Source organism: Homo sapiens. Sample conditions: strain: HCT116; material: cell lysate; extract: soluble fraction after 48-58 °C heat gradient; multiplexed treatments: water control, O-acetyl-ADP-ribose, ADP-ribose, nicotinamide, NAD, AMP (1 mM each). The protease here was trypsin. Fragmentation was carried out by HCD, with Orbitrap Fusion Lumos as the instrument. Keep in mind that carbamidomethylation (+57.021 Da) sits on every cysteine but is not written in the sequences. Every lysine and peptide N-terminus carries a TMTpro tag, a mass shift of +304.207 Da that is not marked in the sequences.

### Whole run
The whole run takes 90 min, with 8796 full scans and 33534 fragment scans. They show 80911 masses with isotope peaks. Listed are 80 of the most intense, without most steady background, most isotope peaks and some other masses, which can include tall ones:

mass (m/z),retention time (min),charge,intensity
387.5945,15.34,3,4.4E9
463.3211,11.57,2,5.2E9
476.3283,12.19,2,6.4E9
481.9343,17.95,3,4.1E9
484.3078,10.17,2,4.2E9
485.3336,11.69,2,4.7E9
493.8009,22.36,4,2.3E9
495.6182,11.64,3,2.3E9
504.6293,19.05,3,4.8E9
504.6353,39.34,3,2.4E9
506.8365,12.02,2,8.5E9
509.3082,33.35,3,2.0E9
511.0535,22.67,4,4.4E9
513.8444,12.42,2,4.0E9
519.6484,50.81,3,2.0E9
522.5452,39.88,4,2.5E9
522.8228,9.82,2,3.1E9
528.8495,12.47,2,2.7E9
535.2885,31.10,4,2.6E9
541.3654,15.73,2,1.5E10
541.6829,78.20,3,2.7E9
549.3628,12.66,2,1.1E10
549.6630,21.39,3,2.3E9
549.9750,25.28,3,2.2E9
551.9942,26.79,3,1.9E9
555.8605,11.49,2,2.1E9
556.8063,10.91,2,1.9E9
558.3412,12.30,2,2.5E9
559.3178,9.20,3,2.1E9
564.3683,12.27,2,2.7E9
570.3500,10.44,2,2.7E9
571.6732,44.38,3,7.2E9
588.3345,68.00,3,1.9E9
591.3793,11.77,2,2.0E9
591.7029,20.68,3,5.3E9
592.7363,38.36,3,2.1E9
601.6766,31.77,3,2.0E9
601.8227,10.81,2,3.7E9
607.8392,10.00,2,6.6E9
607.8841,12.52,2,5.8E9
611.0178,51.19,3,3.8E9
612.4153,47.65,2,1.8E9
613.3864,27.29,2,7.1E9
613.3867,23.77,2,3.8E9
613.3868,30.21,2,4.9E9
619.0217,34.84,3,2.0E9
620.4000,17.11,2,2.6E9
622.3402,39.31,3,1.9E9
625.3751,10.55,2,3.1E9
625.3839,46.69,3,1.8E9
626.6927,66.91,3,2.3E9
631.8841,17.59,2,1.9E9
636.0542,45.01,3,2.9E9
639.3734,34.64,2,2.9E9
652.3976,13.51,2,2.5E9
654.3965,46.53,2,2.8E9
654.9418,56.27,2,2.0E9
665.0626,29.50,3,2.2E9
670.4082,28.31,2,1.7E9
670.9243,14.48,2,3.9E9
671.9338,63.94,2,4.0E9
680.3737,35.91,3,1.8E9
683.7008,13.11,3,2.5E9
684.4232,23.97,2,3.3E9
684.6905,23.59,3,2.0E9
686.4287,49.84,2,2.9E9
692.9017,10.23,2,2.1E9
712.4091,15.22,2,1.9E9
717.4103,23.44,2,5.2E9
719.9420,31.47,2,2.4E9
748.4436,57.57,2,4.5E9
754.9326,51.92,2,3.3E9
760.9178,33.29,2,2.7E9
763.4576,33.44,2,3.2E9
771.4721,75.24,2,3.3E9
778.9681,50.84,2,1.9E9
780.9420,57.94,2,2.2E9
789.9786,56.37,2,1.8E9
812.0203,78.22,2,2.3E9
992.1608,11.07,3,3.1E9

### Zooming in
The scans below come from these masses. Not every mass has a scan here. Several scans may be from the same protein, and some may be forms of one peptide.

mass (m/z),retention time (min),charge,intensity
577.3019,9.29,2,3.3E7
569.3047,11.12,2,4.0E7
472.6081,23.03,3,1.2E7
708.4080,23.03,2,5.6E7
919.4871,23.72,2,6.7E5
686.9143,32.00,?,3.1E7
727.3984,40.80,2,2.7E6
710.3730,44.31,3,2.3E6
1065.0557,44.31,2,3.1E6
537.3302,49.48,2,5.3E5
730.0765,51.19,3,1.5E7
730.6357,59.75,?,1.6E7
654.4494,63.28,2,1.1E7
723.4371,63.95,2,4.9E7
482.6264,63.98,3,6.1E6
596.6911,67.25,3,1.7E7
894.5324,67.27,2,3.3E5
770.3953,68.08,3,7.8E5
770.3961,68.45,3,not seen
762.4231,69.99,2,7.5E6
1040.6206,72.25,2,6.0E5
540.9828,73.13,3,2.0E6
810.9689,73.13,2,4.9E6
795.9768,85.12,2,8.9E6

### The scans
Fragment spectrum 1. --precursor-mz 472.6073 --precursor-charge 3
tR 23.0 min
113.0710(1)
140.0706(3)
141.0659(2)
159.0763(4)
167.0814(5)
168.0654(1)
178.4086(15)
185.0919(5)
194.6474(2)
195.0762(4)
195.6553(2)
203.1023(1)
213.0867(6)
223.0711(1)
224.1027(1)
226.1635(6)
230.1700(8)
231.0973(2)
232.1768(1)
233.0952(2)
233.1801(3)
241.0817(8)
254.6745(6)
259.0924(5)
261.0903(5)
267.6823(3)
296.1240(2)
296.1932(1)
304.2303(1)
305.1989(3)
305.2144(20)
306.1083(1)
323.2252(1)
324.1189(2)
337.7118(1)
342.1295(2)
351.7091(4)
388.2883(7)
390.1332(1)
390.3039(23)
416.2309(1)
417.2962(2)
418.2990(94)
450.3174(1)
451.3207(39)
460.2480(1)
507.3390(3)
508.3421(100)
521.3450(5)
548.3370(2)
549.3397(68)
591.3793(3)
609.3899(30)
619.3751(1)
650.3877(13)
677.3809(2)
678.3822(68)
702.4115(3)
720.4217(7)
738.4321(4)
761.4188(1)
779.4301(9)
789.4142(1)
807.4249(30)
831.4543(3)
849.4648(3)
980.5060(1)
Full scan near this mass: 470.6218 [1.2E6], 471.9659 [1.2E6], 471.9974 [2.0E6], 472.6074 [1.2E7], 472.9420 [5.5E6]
Peptide: IMEETGK - 99%
Peaks accounted for: 141.07 -> int TG-H2O; 159.08 -> int TG; 203.10 -> int ET-CO; 213.09 -> int ET-H2O; 226.16 -> y(1)++; 231.10 -> int ET; 233.10 -> int ME-CO; 241.08 -> int EE-H2O; 254.67 -> y(2)++; 259.09 -> int EE; 261.09 -> int ME; 296.19 -> y(3)-H2O++; 305.20 -> y(3)++; 305.21 -> cleaved tag; 390.13 -> int MEE; 390.30 -> a(1); 418.30 -> b(1); 451.32 -> y(1); 508.34 -> y(2); 521.35 -> a(2); 549.34 -> b(2); 591.38 -> y(3)-H2O; 609.39 -> y(3); 650.39 -> a(3); 678.38 -> b(3); 720.42 -> y(4)-H2O; 738.43 -> y(4); 779.43 -> a(4); 789.41 -> b(4)-H2O; 807.42 -> b(4); 849.46 -> y(5)-H2O; 980.51 -> y(6)-H2O

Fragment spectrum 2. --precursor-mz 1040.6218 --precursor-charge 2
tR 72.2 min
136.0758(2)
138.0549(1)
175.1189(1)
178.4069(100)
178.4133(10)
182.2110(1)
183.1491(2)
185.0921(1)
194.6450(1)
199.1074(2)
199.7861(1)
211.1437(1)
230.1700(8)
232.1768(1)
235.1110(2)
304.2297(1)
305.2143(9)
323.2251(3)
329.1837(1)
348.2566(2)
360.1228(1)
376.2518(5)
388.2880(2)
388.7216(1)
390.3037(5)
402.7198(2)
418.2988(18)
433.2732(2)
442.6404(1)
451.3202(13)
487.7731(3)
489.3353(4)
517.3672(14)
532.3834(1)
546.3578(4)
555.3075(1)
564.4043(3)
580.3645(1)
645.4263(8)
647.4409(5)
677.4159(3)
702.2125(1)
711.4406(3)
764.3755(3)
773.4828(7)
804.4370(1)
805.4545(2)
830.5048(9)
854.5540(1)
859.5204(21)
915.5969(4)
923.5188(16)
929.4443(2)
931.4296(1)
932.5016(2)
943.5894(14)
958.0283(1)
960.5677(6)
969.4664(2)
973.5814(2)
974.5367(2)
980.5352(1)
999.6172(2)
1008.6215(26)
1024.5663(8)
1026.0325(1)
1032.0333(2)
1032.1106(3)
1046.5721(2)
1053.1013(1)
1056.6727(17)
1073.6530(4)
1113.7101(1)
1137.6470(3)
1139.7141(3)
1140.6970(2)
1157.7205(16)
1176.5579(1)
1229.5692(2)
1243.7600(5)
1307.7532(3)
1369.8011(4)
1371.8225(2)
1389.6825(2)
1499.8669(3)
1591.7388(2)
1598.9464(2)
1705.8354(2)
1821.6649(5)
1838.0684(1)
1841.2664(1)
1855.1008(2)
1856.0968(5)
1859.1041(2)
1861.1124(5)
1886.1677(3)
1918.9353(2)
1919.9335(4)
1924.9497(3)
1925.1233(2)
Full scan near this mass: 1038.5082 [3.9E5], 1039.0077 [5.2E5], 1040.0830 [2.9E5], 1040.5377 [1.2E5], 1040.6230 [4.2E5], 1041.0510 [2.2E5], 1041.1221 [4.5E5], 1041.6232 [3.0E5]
Peptide: LVQQGLLTPDM(+15.99)LK - 99%
Peaks accounted for: 305.21 -> cleaved tag; 360.12 -> int PDM(+15.99); 390.30 -> a(1); 418.30 -> b(1); 451.32 -> y(1); 517.37 -> b(2); 564.40 -> y(2); 645.43 -> b(3); 647.44 -> y(3)-CH4SO; 711.44 -> y(3); 773.48 -> b(4); 830.50 -> b(5); 859.52 -> y(5)-CH4SO; 915.60 -> a(6); 923.52 -> y(5); 943.59 -> b(6); 960.57 -> y(6)-CH4SO; 1008.62 -> precursor-CH4SO++; 1024.57 -> y(6); 1032.11 -> precursor-NH3++; 1056.67 -> b(7); 1073.65 -> y(7)-CH4SO; 1137.65 -> y(7); 1139.71 -> b(8)-H2O; 1140.70 -> b(8)-NH3; 1157.72 -> b(8); 1243.76 -> y(9)-CH4SO; 1307.75 -> y(9); 1369.80 -> b(10); 1371.82 -> y(10)-CH4SO; 1499.87 -> y(11)-CH4SO; 1598.95 -> y(12)-CH4SO

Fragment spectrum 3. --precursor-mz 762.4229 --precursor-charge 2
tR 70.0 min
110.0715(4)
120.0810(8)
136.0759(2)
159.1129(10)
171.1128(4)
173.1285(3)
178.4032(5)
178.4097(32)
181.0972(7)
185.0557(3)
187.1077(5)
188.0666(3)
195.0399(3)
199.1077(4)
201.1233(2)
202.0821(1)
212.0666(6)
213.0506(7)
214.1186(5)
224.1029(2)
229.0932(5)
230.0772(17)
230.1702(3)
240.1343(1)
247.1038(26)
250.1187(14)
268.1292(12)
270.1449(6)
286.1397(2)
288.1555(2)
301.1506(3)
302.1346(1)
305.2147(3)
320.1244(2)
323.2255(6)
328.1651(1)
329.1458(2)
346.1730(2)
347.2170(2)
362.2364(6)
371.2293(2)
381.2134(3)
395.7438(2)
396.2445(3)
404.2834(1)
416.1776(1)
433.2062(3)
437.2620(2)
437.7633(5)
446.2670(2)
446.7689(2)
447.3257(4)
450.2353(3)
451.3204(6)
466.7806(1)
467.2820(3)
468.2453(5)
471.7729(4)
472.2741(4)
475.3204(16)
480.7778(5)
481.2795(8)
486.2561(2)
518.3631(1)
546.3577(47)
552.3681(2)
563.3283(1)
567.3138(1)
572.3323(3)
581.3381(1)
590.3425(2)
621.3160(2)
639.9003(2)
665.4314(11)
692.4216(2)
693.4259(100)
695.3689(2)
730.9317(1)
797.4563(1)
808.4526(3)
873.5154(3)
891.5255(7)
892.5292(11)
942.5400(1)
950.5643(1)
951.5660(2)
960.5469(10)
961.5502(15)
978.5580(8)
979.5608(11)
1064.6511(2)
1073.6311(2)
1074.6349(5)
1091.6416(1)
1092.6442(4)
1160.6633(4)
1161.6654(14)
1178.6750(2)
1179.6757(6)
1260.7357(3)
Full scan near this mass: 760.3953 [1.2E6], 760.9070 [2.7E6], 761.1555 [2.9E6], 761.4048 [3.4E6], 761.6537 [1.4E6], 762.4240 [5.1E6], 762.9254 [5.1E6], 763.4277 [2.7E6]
Peptide: GIAFPTSISVNN - 99%
Peaks accounted for: 120.08 -> F immonium; 159.11 -> int SV-CO; 171.11 -> int PT-CO; 173.13 -> int SI-CO; 181.10 -> int PT-H2O; 187.11 -> int SV; 199.11 -> int PT; 201.12 -> int SI; 214.12 -> int VN; 229.09 -> y(2)-H2O; 230.08 -> y(2)-NH3; 247.10 -> y(2); 268.13 -> int PTS-H2O; 270.14 -> int SIS-H2O; 286.14 -> int PTS; 288.16 -> int SIS; 301.15 -> int SVN; 305.21 -> cleaved tag; 329.15 -> y(3)-NH3; 346.17 -> y(3); 362.24 -> b(1); 416.18 -> y(4)-NH3; 433.21 -> y(4); 447.33 -> a(2); 475.32 -> b(2); 486.26 -> int PTSIS; 518.36 -> a(3); 546.36 -> b(3); 665.43 -> a(4); 693.43 -> b(4); 873.52 -> b(6)-H2O; 891.53 -> b(6); 950.56 -> a(7); 960.55 -> b(7)-H2O; 978.56 -> b(7); 1073.63 -> b(8)-H2O; 1091.64 -> b(8); 1160.66 -> b(9)-H2O; 1178.68 -> b(9)

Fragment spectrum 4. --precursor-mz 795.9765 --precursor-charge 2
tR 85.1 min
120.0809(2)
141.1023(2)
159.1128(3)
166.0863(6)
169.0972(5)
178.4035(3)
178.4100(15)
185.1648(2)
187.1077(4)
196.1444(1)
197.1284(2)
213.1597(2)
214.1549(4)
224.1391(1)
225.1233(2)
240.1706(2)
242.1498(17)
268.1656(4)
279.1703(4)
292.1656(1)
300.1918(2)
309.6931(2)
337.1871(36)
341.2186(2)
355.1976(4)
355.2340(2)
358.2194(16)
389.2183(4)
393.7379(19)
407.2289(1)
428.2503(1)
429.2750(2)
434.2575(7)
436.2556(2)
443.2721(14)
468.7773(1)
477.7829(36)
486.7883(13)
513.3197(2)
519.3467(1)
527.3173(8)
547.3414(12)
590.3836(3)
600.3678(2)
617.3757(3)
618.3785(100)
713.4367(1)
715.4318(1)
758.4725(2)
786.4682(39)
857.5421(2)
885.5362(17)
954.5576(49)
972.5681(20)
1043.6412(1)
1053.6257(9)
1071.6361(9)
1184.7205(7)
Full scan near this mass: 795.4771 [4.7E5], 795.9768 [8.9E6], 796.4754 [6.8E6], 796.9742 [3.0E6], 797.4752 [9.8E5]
Peptide: ELAPAVSVLQLF - 99%
Peaks accounted for: 120.08 -> F immonium; 141.10 -> int AP-CO; 159.11 -> int VS-CO; 166.09 -> y(1); 169.10 -> int AP; 185.16 -> int VL-CO; 187.11 -> int VS; 213.16 -> int VL; 214.15 -> int LQ-CO; 242.15 -> int LQ; 268.17 -> int PAV; 279.17 -> y(2); 300.19 -> int SVL; 341.22 -> int VLQ; 355.20 -> int PAVS; 355.23 -> int LQL; 389.22 -> y(3)-H2O; 407.23 -> y(3); 428.25 -> int SVLQ; 434.26 -> b(1); 519.35 -> a(2); 547.34 -> b(2); 590.38 -> a(3); 600.37 -> b(3)-H2O; 618.38 -> b(3); 715.43 -> b(4); 758.47 -> a(5); 786.47 -> b(5); 857.54 -> a(6); 885.54 -> b(6); 954.56 -> b(7)-H2O; 972.57 -> b(7); 1043.64 -> a(8); 1053.63 -> b(8)-H2O; 1071.64 -> b(8); 1184.72 -> b(9)

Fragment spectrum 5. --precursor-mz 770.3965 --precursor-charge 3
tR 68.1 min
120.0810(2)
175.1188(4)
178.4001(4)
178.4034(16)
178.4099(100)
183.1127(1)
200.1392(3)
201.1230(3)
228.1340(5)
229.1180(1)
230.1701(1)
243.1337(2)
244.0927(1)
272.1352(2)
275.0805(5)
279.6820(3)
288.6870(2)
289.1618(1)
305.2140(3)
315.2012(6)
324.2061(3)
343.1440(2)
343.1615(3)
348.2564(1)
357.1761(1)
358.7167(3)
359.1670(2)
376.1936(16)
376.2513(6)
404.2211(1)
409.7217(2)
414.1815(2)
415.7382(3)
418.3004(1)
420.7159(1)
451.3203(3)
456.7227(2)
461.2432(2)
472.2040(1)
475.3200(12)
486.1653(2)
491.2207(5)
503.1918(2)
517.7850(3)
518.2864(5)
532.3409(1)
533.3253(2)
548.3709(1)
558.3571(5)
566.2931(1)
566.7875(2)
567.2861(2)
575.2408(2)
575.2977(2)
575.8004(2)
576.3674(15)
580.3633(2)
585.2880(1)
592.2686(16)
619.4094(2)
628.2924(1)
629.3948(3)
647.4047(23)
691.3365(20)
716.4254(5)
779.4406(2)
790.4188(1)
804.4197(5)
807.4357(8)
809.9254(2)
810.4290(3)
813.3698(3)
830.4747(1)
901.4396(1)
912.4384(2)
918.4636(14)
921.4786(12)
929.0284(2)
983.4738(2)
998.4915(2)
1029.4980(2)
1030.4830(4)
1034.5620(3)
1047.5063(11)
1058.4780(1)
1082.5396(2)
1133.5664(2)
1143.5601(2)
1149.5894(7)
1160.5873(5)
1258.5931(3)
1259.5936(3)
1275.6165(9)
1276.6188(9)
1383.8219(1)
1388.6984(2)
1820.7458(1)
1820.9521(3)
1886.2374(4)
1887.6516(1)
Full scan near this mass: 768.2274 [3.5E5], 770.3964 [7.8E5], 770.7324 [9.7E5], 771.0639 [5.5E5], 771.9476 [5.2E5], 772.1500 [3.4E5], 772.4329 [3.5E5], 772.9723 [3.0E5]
Peptide: AVTACNLDLENLVTDSNR - 99%
Peaks accounted for: 175.12 -> y(1); 183.11 -> int VT-H2O; 200.14 -> int NL-CO; 201.12 -> int VT; 228.13 -> int NL; 229.12 -> int LD; 243.13 -> int LE; 244.09 -> int EN; 272.14 -> y(2)-NH3; 275.08 -> int CN; 289.16 -> y(2); 305.21 -> cleaved tag; 343.16 -> int NLD; 348.26 -> a(1); 357.18 -> int LEN; 359.17 -> y(3)-NH3; 376.19 -> y(3); 376.25 -> b(1); 472.20 -> int DLEN; 475.32 -> b(2); 491.22 -> y(4); 503.19 -> int CNLD; 548.37 -> a(3); 558.36 -> b(3)-H2O; 575.24 -> y(5)-NH3; 576.37 -> b(3); 592.27 -> y(5); 619.41 -> a(4); 629.39 -> b(4)-H2O; 647.40 -> b(4); 691.34 -> y(6); 779.44 -> a(5); 804.42 -> y(7); 807.44 -> b(5); 901.44 -> y(8)-NH3; 918.46 -> y(8); 921.48 -> b(6); 1029.50 -> y(9)-H2O; 1030.48 -> y(9)-NH3; 1034.56 -> b(7); 1047.51 -> y(9); 1143.56 -> y(10)-NH3; 1149.59 -> b(8); 1160.59 -> y(10); 1258.59 -> y(11)-NH3; 1259.59 -> y(11)-NH3 13C; 1275.62 -> y(11); 1276.62 -> y(11) 13C; 1388.70 -> y(12)

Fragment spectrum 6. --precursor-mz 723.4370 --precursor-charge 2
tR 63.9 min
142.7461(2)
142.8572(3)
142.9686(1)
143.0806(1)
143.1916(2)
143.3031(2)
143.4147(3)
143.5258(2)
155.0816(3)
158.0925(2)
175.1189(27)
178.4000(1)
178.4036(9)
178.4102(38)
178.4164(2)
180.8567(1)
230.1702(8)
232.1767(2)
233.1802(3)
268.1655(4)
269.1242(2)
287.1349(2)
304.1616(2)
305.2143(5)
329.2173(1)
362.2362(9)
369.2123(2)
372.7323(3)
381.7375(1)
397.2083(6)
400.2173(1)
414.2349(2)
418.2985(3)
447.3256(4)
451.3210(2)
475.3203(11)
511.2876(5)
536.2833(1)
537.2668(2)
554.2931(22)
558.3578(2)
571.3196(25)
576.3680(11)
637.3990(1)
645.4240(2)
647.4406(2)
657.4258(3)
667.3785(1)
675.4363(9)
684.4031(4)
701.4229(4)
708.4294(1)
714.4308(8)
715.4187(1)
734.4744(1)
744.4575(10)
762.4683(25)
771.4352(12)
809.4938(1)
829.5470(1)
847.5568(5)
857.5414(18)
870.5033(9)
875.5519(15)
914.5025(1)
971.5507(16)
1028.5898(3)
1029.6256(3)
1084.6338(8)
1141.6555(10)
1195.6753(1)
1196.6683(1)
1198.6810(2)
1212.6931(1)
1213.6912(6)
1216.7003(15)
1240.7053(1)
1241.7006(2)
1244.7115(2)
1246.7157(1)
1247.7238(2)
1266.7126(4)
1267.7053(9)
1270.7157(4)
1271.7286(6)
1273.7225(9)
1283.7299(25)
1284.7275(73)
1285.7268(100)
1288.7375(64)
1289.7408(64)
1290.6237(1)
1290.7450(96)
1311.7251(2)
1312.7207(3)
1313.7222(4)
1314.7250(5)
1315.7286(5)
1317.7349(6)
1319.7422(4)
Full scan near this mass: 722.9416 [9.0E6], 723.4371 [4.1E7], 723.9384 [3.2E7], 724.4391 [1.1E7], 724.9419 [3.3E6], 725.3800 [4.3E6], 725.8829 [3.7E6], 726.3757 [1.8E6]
Peptide: GLTVSIPGLER - 99%
Peaks accounted for: 158.09 -> y(1)-NH3; 175.12 -> y(1); 268.17 -> int IPG; 287.13 -> y(2)-NH3; 304.16 -> y(2); 305.21 -> cleaved tag; 362.24 -> b(1); 397.21 -> int PGLE; 400.22 -> y(3)-NH3; 447.33 -> a(2); 475.32 -> b(2); 554.29 -> y(5)-NH3; 558.36 -> b(3)-H2O; 571.32 -> y(5); 576.37 -> b(3); 647.44 -> a(4); 657.43 -> b(4)-H2O; 667.38 -> y(6)-NH3; 675.44 -> b(4); 684.40 -> y(6); 714.43 -> precursor-H2O++; 734.47 -> a(5); 744.46 -> b(5)-H2O; 762.47 -> b(5); 771.44 -> y(7); 847.56 -> a(6); 857.54 -> b(6)-H2O; 870.50 -> y(8); 875.55 -> b(6); 971.55 -> y(9); 1029.63 -> b(8); 1084.63 -> y(10)

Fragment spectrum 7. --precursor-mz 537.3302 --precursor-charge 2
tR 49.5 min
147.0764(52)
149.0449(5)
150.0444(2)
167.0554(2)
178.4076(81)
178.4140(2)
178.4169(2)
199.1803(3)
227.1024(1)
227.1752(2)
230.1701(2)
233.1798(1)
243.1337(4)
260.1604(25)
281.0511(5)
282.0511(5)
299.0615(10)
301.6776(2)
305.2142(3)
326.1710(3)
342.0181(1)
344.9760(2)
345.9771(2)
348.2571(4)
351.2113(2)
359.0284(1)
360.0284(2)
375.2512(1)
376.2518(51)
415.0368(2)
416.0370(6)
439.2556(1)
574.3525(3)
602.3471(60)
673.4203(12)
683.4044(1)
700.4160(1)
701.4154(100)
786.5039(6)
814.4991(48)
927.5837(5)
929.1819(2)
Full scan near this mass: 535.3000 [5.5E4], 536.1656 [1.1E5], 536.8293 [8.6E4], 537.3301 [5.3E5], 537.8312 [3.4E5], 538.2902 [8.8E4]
Peptide: APEVLLQ - 50% / APEVILQ - 50%
Leucine and isoleucine cannot be told apart here.
Peaks accounted for (top candidate): 147.08 -> y(1); 199.18 -> int LL-CO; 227.10 -> int PE; 227.18 -> int LL; 243.13 -> y(2)-NH3; 260.16 -> y(2); 305.21 -> cleaved tag; 326.17 -> int PEV; 348.26 -> a(1); 376.25 -> b(1); 439.26 -> int PEVL; 574.35 -> a(3); 602.35 -> b(3); 673.42 -> a(4); 683.40 -> b(4)-H2O; 701.42 -> b(4); 786.50 -> a(5); 814.50 -> b(5); 927.58 -> b(6)

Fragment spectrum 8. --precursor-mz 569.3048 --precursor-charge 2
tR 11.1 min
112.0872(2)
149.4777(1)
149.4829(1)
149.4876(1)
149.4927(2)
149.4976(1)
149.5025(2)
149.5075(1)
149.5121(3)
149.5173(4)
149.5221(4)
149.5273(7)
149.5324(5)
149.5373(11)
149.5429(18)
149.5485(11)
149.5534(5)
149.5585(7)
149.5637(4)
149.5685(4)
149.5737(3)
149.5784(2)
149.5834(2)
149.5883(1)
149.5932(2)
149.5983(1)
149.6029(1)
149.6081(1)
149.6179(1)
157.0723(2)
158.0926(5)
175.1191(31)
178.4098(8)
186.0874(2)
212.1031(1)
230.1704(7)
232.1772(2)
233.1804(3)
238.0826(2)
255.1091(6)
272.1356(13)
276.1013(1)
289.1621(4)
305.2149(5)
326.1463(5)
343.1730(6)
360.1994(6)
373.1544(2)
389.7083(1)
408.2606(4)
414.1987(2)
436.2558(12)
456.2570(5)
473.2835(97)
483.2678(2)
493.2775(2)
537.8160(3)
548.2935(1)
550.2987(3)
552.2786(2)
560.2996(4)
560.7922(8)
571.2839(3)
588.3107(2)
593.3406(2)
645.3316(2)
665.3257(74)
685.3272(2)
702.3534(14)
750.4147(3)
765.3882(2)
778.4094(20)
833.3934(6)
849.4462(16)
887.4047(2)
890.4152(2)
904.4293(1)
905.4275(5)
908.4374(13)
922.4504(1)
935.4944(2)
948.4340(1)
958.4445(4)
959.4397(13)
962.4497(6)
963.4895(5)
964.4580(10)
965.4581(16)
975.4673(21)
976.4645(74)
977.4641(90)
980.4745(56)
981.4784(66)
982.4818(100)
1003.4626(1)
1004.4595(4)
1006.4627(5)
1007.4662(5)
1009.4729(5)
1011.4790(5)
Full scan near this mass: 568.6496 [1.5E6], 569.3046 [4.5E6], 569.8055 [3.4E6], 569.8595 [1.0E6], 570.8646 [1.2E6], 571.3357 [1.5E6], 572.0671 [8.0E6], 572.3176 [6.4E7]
Peptide: MGGDIANR - 99%
Peaks accounted for: 112.09 -> R-NH3 immonium; 158.09 -> y(1)-NH3; 175.12 -> y(1); 272.14 -> y(2)-NH3; 289.16 -> y(2); 305.21 -> cleaved tag; 343.17 -> y(3)-NH3; 360.20 -> y(3); 408.26 -> a(1); 414.20 -> int DIAN; 436.26 -> b(1); 456.26 -> y(4)-NH3; 473.28 -> y(4); 493.28 -> b(2); 550.30 -> b(3); 560.30 -> precursor-H2O++; 560.79 -> precursor-NH3++; 571.28 -> y(5)-NH3; 588.31 -> y(5); 645.33 -> y(6); 665.33 -> b(4); 685.33 -> y(7)-NH3; 702.35 -> y(7); 750.41 -> a(5); 778.41 -> b(5); 849.45 -> b(6); 935.49 -> a(7); 963.49 -> b(7)

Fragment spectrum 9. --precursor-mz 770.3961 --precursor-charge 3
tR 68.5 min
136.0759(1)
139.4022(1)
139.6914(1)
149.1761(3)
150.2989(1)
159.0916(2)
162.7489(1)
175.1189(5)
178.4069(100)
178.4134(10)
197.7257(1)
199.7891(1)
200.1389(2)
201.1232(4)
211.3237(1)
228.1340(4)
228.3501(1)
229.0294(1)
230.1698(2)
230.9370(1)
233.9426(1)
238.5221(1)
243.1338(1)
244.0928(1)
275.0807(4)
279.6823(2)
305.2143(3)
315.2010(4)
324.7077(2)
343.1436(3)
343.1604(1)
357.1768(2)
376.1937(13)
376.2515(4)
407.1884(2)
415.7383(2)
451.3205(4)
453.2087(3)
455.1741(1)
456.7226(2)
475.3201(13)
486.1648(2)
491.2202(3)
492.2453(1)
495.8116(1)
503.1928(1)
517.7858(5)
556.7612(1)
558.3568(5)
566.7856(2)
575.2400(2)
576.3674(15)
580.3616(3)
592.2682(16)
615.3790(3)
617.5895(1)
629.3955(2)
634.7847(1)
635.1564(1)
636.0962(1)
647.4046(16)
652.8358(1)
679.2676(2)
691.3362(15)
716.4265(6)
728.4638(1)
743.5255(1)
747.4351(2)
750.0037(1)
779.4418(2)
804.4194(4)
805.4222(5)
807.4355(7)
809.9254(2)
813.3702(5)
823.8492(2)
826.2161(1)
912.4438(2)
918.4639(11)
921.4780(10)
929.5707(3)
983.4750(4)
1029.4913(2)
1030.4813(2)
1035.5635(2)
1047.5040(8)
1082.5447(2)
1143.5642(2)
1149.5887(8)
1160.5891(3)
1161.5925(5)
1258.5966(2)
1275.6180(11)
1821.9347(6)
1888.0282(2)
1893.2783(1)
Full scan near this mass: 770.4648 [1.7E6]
The same precursor as scan 5 and at about the same time. Recurring here: scan 5's y(4), y(5), y(6), y(7), y(8), y(9), y(10) and y(11).
Peptide: AVTACNLDLENLVTDSNR - 99%
Peaks accounted for: 175.12 -> y(1); 200.14 -> int NL-CO; 201.12 -> int VT; 228.13 -> int NL; 243.13 -> int LE; 244.09 -> int EN; 275.08 -> int CN; 305.21 -> cleaved tag; 343.16 -> int NLD; 357.18 -> int LEN; 376.19 -> y(3); 376.25 -> b(1); 475.32 -> b(2); 491.22 -> y(4); 503.19 -> int CNLD; 558.36 -> b(3)-H2O; 575.24 -> y(5)-NH3; 576.37 -> b(3); 592.27 -> y(5); 629.40 -> b(4)-H2O; 647.40 -> b(4); 691.34 -> y(6); 779.44 -> a(5); 804.42 -> y(7); 807.44 -> b(5); 918.46 -> y(8); 921.48 -> b(6); 1029.49 -> y(9)-H2O; 1030.48 -> y(9)-NH3; 1047.50 -> y(9); 1143.56 -> y(10)-NH3; 1149.59 -> b(8); 1160.59 -> y(10); 1258.60 -> y(11)-NH3; 1275.62 -> y(11)

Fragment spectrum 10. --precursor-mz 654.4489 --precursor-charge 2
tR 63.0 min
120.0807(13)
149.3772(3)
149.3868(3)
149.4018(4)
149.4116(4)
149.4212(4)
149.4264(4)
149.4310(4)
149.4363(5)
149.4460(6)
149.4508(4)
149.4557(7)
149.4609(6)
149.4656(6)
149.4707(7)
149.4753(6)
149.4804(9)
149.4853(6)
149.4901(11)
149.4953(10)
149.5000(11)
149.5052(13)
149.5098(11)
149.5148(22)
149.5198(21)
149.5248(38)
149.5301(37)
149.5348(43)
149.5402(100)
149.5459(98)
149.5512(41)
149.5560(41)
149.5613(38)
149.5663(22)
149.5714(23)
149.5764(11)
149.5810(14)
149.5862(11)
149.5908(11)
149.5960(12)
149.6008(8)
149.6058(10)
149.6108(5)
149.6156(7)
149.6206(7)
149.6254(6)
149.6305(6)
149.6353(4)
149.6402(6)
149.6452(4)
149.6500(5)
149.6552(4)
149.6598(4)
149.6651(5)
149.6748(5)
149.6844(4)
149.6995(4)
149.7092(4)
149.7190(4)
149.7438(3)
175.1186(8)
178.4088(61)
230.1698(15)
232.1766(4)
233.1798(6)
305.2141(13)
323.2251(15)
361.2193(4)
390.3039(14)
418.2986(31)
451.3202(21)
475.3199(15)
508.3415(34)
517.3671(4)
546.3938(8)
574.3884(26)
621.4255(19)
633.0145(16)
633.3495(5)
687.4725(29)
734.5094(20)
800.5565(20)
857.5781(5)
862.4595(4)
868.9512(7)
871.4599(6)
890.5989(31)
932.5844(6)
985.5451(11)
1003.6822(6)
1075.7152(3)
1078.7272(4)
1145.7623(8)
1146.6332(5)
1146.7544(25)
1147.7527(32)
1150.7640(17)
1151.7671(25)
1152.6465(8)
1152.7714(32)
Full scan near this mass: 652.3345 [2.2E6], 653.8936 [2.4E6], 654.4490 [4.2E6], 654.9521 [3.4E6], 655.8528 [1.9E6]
Peptide: IGVLIGK - 99%
Peaks accounted for: 305.21 -> cleaved tag; 390.30 -> a(1); 418.30 -> b(1); 451.32 -> y(1); 475.32 -> b(2); 508.34 -> y(2); 546.39 -> a(3); 574.39 -> b(3); 621.43 -> y(3); 687.47 -> b(4); 734.51 -> y(4); 800.56 -> b(5); 857.58 -> b(6); 890.60 -> y(6)

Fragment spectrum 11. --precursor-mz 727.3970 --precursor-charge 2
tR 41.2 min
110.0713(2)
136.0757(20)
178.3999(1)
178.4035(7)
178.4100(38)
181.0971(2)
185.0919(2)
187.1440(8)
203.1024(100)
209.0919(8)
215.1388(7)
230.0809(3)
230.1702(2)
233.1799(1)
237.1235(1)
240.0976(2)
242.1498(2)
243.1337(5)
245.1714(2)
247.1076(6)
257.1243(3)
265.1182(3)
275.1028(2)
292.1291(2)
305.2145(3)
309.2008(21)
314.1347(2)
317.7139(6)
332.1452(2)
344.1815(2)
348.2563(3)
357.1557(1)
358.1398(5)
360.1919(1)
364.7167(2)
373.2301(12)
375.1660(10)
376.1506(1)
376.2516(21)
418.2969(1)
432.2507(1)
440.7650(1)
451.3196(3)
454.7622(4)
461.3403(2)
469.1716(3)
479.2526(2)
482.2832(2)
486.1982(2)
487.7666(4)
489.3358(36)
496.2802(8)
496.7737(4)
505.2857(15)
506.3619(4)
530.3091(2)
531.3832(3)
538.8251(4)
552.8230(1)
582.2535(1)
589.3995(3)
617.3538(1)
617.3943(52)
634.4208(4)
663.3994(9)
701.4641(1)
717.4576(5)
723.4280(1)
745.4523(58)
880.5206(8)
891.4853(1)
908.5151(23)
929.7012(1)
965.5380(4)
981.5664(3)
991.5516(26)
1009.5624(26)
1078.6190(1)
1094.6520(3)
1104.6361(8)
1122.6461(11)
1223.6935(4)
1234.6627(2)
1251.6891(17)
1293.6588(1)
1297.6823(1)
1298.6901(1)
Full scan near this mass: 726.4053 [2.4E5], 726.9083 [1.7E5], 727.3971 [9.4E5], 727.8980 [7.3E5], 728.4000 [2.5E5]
Peptide: ALQQYTLEPS - 99%
Peaks accounted for: 136.08 -> Y immonium; 185.09 -> y(2)-H2O; 187.14 -> int TL-CO; 203.10 -> y(2); 215.14 -> int TL; 237.12 -> int YT-CO; 242.15 -> int LQ; 243.13 -> int LE; 247.11 -> int YT-H2O; 257.12 -> int QQ; 265.12 -> int YT; 292.13 -> int QY; 305.21 -> cleaved tag; 314.13 -> y(3)-H2O; 332.15 -> y(3); 344.18 -> int TLE; 348.26 -> a(1); 376.25 -> b(1); 461.34 -> a(2); 489.34 -> b(2); 589.40 -> a(3); 617.39 -> b(3); 717.46 -> a(4); 745.45 -> b(4); 880.52 -> a(5); 891.49 -> b(5)-NH3; 908.52 -> b(5); 981.57 -> a(6); 991.55 -> b(6)-H2O; 1009.56 -> b(6); 1094.65 -> a(7); 1104.64 -> b(7)-H2O; 1122.65 -> b(7); 1223.69 -> a(8); 1234.66 -> b(8)-NH3; 1251.69 -> b(8)

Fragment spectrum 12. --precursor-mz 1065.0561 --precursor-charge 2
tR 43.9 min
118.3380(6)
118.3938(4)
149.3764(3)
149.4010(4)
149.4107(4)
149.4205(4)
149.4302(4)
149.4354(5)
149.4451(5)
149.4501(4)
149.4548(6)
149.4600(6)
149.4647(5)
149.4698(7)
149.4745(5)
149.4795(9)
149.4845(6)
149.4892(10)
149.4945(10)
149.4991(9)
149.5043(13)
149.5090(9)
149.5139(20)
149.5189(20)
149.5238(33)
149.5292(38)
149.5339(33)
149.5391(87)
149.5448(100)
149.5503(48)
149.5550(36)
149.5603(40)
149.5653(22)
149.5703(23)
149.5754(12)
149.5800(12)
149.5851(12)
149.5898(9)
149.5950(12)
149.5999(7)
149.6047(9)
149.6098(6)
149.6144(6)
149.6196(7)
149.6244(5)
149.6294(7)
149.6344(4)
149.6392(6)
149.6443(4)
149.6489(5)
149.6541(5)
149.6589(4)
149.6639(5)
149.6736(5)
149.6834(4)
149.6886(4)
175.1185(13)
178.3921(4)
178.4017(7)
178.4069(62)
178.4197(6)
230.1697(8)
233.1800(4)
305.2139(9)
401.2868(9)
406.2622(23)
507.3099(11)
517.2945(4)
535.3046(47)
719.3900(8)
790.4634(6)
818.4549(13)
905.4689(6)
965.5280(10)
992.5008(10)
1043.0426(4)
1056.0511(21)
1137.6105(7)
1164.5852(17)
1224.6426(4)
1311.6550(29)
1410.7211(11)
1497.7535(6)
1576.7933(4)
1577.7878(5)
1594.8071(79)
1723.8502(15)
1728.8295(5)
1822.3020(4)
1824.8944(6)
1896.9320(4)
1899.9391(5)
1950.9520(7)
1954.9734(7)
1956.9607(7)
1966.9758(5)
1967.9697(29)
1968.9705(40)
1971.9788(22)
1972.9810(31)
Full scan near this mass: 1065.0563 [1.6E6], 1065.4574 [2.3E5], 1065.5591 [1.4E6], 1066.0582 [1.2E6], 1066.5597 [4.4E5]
Peptide: TEPSVFTASSSNSELIR - 99%
Peaks accounted for: 175.12 -> y(1); 305.21 -> cleaved tag; 401.29 -> y(3); 406.26 -> b(1); 507.31 -> a(2); 517.29 -> b(2)-H2O; 535.30 -> b(2); 719.39 -> b(4); 790.46 -> a(5); 818.45 -> b(5); 905.47 -> y(8); 965.53 -> b(6); 992.50 -> y(9); 1056.05 -> precursor-H2O++; 1137.61 -> b(8); 1164.59 -> y(11); 1224.64 -> b(9); 1410.72 -> y(13); 1497.75 -> y(14); 1576.79 -> y(15)-H2O; 1577.79 -> y(15)-NH3; 1594.81 -> y(15); 1723.85 -> y(16); 1728.83 -> b(14); 1824.89 -> b(15)-NH3

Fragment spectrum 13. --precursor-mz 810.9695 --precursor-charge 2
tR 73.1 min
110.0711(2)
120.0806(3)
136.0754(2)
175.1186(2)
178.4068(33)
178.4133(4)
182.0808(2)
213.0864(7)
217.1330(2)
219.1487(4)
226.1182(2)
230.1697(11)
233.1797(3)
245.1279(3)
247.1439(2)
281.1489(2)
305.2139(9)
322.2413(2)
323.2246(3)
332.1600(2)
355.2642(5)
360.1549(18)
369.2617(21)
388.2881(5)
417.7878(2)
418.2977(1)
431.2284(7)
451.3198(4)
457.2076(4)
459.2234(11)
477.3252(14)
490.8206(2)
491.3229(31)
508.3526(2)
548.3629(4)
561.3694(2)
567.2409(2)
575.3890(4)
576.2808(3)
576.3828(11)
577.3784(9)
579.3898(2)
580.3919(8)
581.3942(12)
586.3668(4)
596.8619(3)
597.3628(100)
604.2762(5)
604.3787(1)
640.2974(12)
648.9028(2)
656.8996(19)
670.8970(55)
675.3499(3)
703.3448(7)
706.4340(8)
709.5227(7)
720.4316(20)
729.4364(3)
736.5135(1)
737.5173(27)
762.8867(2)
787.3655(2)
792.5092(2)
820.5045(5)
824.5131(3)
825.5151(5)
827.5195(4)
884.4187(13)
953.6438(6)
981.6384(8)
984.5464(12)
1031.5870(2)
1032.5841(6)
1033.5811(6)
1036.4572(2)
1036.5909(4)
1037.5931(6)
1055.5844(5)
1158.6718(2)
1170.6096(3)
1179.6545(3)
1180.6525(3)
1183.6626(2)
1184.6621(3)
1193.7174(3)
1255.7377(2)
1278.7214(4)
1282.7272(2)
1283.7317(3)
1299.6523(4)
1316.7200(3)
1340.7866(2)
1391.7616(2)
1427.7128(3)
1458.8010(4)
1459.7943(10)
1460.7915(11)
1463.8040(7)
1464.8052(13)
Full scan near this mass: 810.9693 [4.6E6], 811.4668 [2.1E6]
Peptide: KPFPDFVY - 98%
Peaks accounted for: 120.08 -> F immonium; 136.08 -> Y immonium; 182.08 -> y(1); 281.15 -> y(2); 305.21 -> cleaved tag; 360.15 -> int FPD; 457.21 -> int PFPD; 459.22 -> int PDFV; 597.36 -> b(5)++; 604.28 -> int PFPDF; 640.30 -> y(5); 670.90 -> b(6)++; 703.34 -> int PFPDFV; 709.52 -> a(1); 720.43 -> b(7)++; 737.52 -> b(1); 787.37 -> y(6); 884.42 -> y(7); 953.64 -> a(3); 981.64 -> b(3); 1193.72 -> b(5); 1340.79 -> b(6)

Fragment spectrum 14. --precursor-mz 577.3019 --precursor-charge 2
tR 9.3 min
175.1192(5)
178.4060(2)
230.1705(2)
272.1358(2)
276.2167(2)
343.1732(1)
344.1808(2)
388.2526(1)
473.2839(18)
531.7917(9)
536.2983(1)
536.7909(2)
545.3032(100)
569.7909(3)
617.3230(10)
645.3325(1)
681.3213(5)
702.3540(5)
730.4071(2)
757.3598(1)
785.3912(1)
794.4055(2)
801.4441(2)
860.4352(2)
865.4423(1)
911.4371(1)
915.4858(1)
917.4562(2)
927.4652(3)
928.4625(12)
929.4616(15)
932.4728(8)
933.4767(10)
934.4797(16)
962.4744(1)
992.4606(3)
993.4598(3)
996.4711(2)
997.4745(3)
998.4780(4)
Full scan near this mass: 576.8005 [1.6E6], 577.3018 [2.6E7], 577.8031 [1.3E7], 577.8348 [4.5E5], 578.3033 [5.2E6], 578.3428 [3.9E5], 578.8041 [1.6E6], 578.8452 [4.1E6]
Compared with scan 8, the neutral mass is about 15.99 Da heavier. Shared peaks include scan 8's y(1), y(4), y(6) and y(7). Moved by the same mass: scan 8's b(4) to 681.32, b(5) to 794.41, b(6) to 865.44.
Peptide: M(+15.99)GGDIANR - 99%
Peaks accounted for: 175.12 -> y(1); 272.14 -> y(2)-NH3; 343.17 -> y(3)-NH3; 473.28 -> y(4); 545.30 -> precursor-CH4SO++; 617.32 -> b(4)-CH4SO; 645.33 -> y(6); 681.32 -> b(4); 702.35 -> y(7); 730.41 -> b(5)-CH4SO; 794.41 -> b(5); 801.44 -> b(6)-CH4SO; 865.44 -> b(6); 915.49 -> b(7)-CH4SO

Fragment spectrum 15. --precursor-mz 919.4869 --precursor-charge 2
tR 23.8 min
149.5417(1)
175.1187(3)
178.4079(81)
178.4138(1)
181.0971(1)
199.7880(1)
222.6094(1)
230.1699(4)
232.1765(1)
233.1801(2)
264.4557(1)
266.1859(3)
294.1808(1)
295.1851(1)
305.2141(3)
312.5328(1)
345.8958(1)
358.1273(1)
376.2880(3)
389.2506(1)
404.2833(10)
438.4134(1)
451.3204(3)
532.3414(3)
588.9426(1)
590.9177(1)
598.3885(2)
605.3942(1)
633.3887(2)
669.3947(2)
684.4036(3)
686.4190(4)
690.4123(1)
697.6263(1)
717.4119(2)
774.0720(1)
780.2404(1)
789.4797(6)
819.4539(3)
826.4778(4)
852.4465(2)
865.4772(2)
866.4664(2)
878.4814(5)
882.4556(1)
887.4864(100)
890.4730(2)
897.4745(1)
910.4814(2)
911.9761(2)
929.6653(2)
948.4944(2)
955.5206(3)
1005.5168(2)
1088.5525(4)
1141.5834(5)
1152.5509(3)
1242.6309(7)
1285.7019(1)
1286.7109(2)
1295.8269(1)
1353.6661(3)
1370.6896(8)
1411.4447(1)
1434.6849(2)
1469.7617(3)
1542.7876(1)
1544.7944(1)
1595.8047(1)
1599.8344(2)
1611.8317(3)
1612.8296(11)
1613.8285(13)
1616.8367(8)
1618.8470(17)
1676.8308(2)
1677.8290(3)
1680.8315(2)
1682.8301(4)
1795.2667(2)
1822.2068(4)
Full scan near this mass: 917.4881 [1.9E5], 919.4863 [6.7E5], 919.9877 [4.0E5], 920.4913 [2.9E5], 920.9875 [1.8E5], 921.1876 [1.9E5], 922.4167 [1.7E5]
Peptide: VQTGEEGM(+15.99)PLSTIR - 90%
Peaks accounted for: 175.12 -> y(1); 305.21 -> cleaved tag; 376.29 -> a(1); 389.25 -> y(3); 404.28 -> b(1); 532.34 -> b(2); 605.39 -> a(3); 633.39 -> b(3); 669.39 -> y(6)-NH3; 686.42 -> y(6); 690.41 -> b(4); 819.45 -> b(5); 826.48 -> y(8)-CH4SO; 887.49 -> precursor-CH4SO++; 890.47 -> y(8); 910.48 -> precursor-H2O++; 948.49 -> b(6); 955.52 -> y(9)-CH4SO; 1005.52 -> b(7); 1088.55 -> b(8)-CH4SO; 1141.58 -> y(11)-CH4SO; 1152.55 -> b(8); 1242.63 -> y(12)-CH4SO; 1370.69 -> y(13)-CH4SO; 1434.68 -> y(13)

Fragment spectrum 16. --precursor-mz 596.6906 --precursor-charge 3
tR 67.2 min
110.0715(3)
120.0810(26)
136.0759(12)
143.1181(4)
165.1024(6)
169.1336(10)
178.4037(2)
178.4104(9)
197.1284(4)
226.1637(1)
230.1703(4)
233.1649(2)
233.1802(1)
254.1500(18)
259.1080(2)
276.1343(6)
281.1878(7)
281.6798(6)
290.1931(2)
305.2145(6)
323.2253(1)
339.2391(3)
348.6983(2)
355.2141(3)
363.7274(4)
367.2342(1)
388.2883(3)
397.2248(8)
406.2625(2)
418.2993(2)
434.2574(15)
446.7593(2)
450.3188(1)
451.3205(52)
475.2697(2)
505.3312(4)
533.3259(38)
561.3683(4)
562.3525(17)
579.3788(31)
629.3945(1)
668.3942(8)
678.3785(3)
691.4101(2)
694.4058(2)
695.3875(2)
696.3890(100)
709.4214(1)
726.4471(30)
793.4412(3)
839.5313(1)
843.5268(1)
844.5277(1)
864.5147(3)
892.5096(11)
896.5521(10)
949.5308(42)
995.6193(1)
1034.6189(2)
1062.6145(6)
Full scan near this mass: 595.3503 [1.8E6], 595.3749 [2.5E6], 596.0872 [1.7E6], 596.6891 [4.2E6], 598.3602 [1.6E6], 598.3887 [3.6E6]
Peptide: EVYPVGIFQK - 99%
Peaks accounted for: 120.08 -> F immonium; 136.08 -> Y immonium; 169.13 -> int PV-CO; 197.13 -> int PV; 226.16 -> y(1)++; 254.15 -> int PVG; 276.13 -> int FQ; 281.68 -> y(2)-NH3++; 290.19 -> y(2)++; 305.21 -> cleaved tag; 355.21 -> y(3)-NH3++; 363.73 -> y(3)++; 367.23 -> int PVGI; 406.26 -> a(1); 434.26 -> b(1); 451.32 -> y(1); 505.33 -> a(2); 533.33 -> b(2); 561.37 -> y(2)-H2O; 562.35 -> y(2)-NH3; 579.38 -> y(2); 668.39 -> a(3); 678.38 -> b(3)-H2O; 696.39 -> b(3); 709.42 -> y(3)-NH3; 726.45 -> y(3); 793.44 -> b(4); 839.53 -> y(4); 864.51 -> a(5); 892.51 -> b(5); 896.55 -> y(5); 949.53 -> b(6); 995.62 -> y(6); 1034.62 -> a(7); 1062.61 -> b(7)

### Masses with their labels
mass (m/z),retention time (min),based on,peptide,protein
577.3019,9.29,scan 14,M(+15.99)GGDIANR,PA2G4
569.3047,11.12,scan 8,MGGDIANR,PA2G4
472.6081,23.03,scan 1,IMEETGK,PA2G4
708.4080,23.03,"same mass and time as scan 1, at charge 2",IMEETGK,PA2G4
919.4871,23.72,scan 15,VQTGEEGM(+15.99)PLSTIR,CDK6
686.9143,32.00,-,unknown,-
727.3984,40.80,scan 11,ALQQYTLEPS,COPG1
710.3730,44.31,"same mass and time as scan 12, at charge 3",TEPSVFTASSSNSELIR,VCPIP1
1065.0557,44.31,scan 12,TEPSVFTASSSNSELIR,VCPIP1
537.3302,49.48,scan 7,APEVLLQ (I or L uncertain),CDK6 (or a close relative)
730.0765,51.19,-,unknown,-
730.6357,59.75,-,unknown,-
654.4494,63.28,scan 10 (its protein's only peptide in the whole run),IGVLIGK,PIK3CB (rests on one peptide)
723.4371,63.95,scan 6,GLTVSIPGLER,COPG1
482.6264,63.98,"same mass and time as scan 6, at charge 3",GLTVSIPGLER,COPG1
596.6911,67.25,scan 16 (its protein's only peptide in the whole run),EVYPVGIFQK,MAD2L2 (rests on one peptide)
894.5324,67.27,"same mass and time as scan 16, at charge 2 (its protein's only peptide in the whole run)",EVYPVGIFQK,MAD2L2 (rests on one peptide)
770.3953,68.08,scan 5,AVTACNLDLENLVTDSNR,COPG1
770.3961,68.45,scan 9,AVTACNLDLENLVTDSNR,COPG1
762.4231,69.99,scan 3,GIAFPTSISVNN,PA2G4
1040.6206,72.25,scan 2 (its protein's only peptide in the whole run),LVQQGLLTPDM(+15.99)LK,SUPV3L1 (rests on one peptide)
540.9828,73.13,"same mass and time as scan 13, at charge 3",KPFPDFVY,DPYSL2
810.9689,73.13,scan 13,KPFPDFVY,DPYSL2
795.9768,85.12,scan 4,ELAPAVSVLQLF,COPG1 (or a close relative)

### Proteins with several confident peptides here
- Scans 1, 3, 8 and 14: 3 peptides of Proliferation-associated protein 2G4 (PA2G4, Q9UQ80). These scans cover residues 23-30, 56-62 and 73-84 of its 394 residues.
- Scans 4, 5, 6, 9 and 11: 4 peptides of Coatomer subunit gamma-1 (COPG1, Q9Y678). These scans cover residues 284-295, 321-338 and 550-570 of its 874 residues. 1 of the peptides could also come from a close relative.
- Scans 7 and 15: 2 peptides of Cyclin-dependent kinase 6 (CDK6, Q00534). These scans cover residues 47-60 and 187-193 of its 326 residues. 1 of the peptides could also come from a close relative.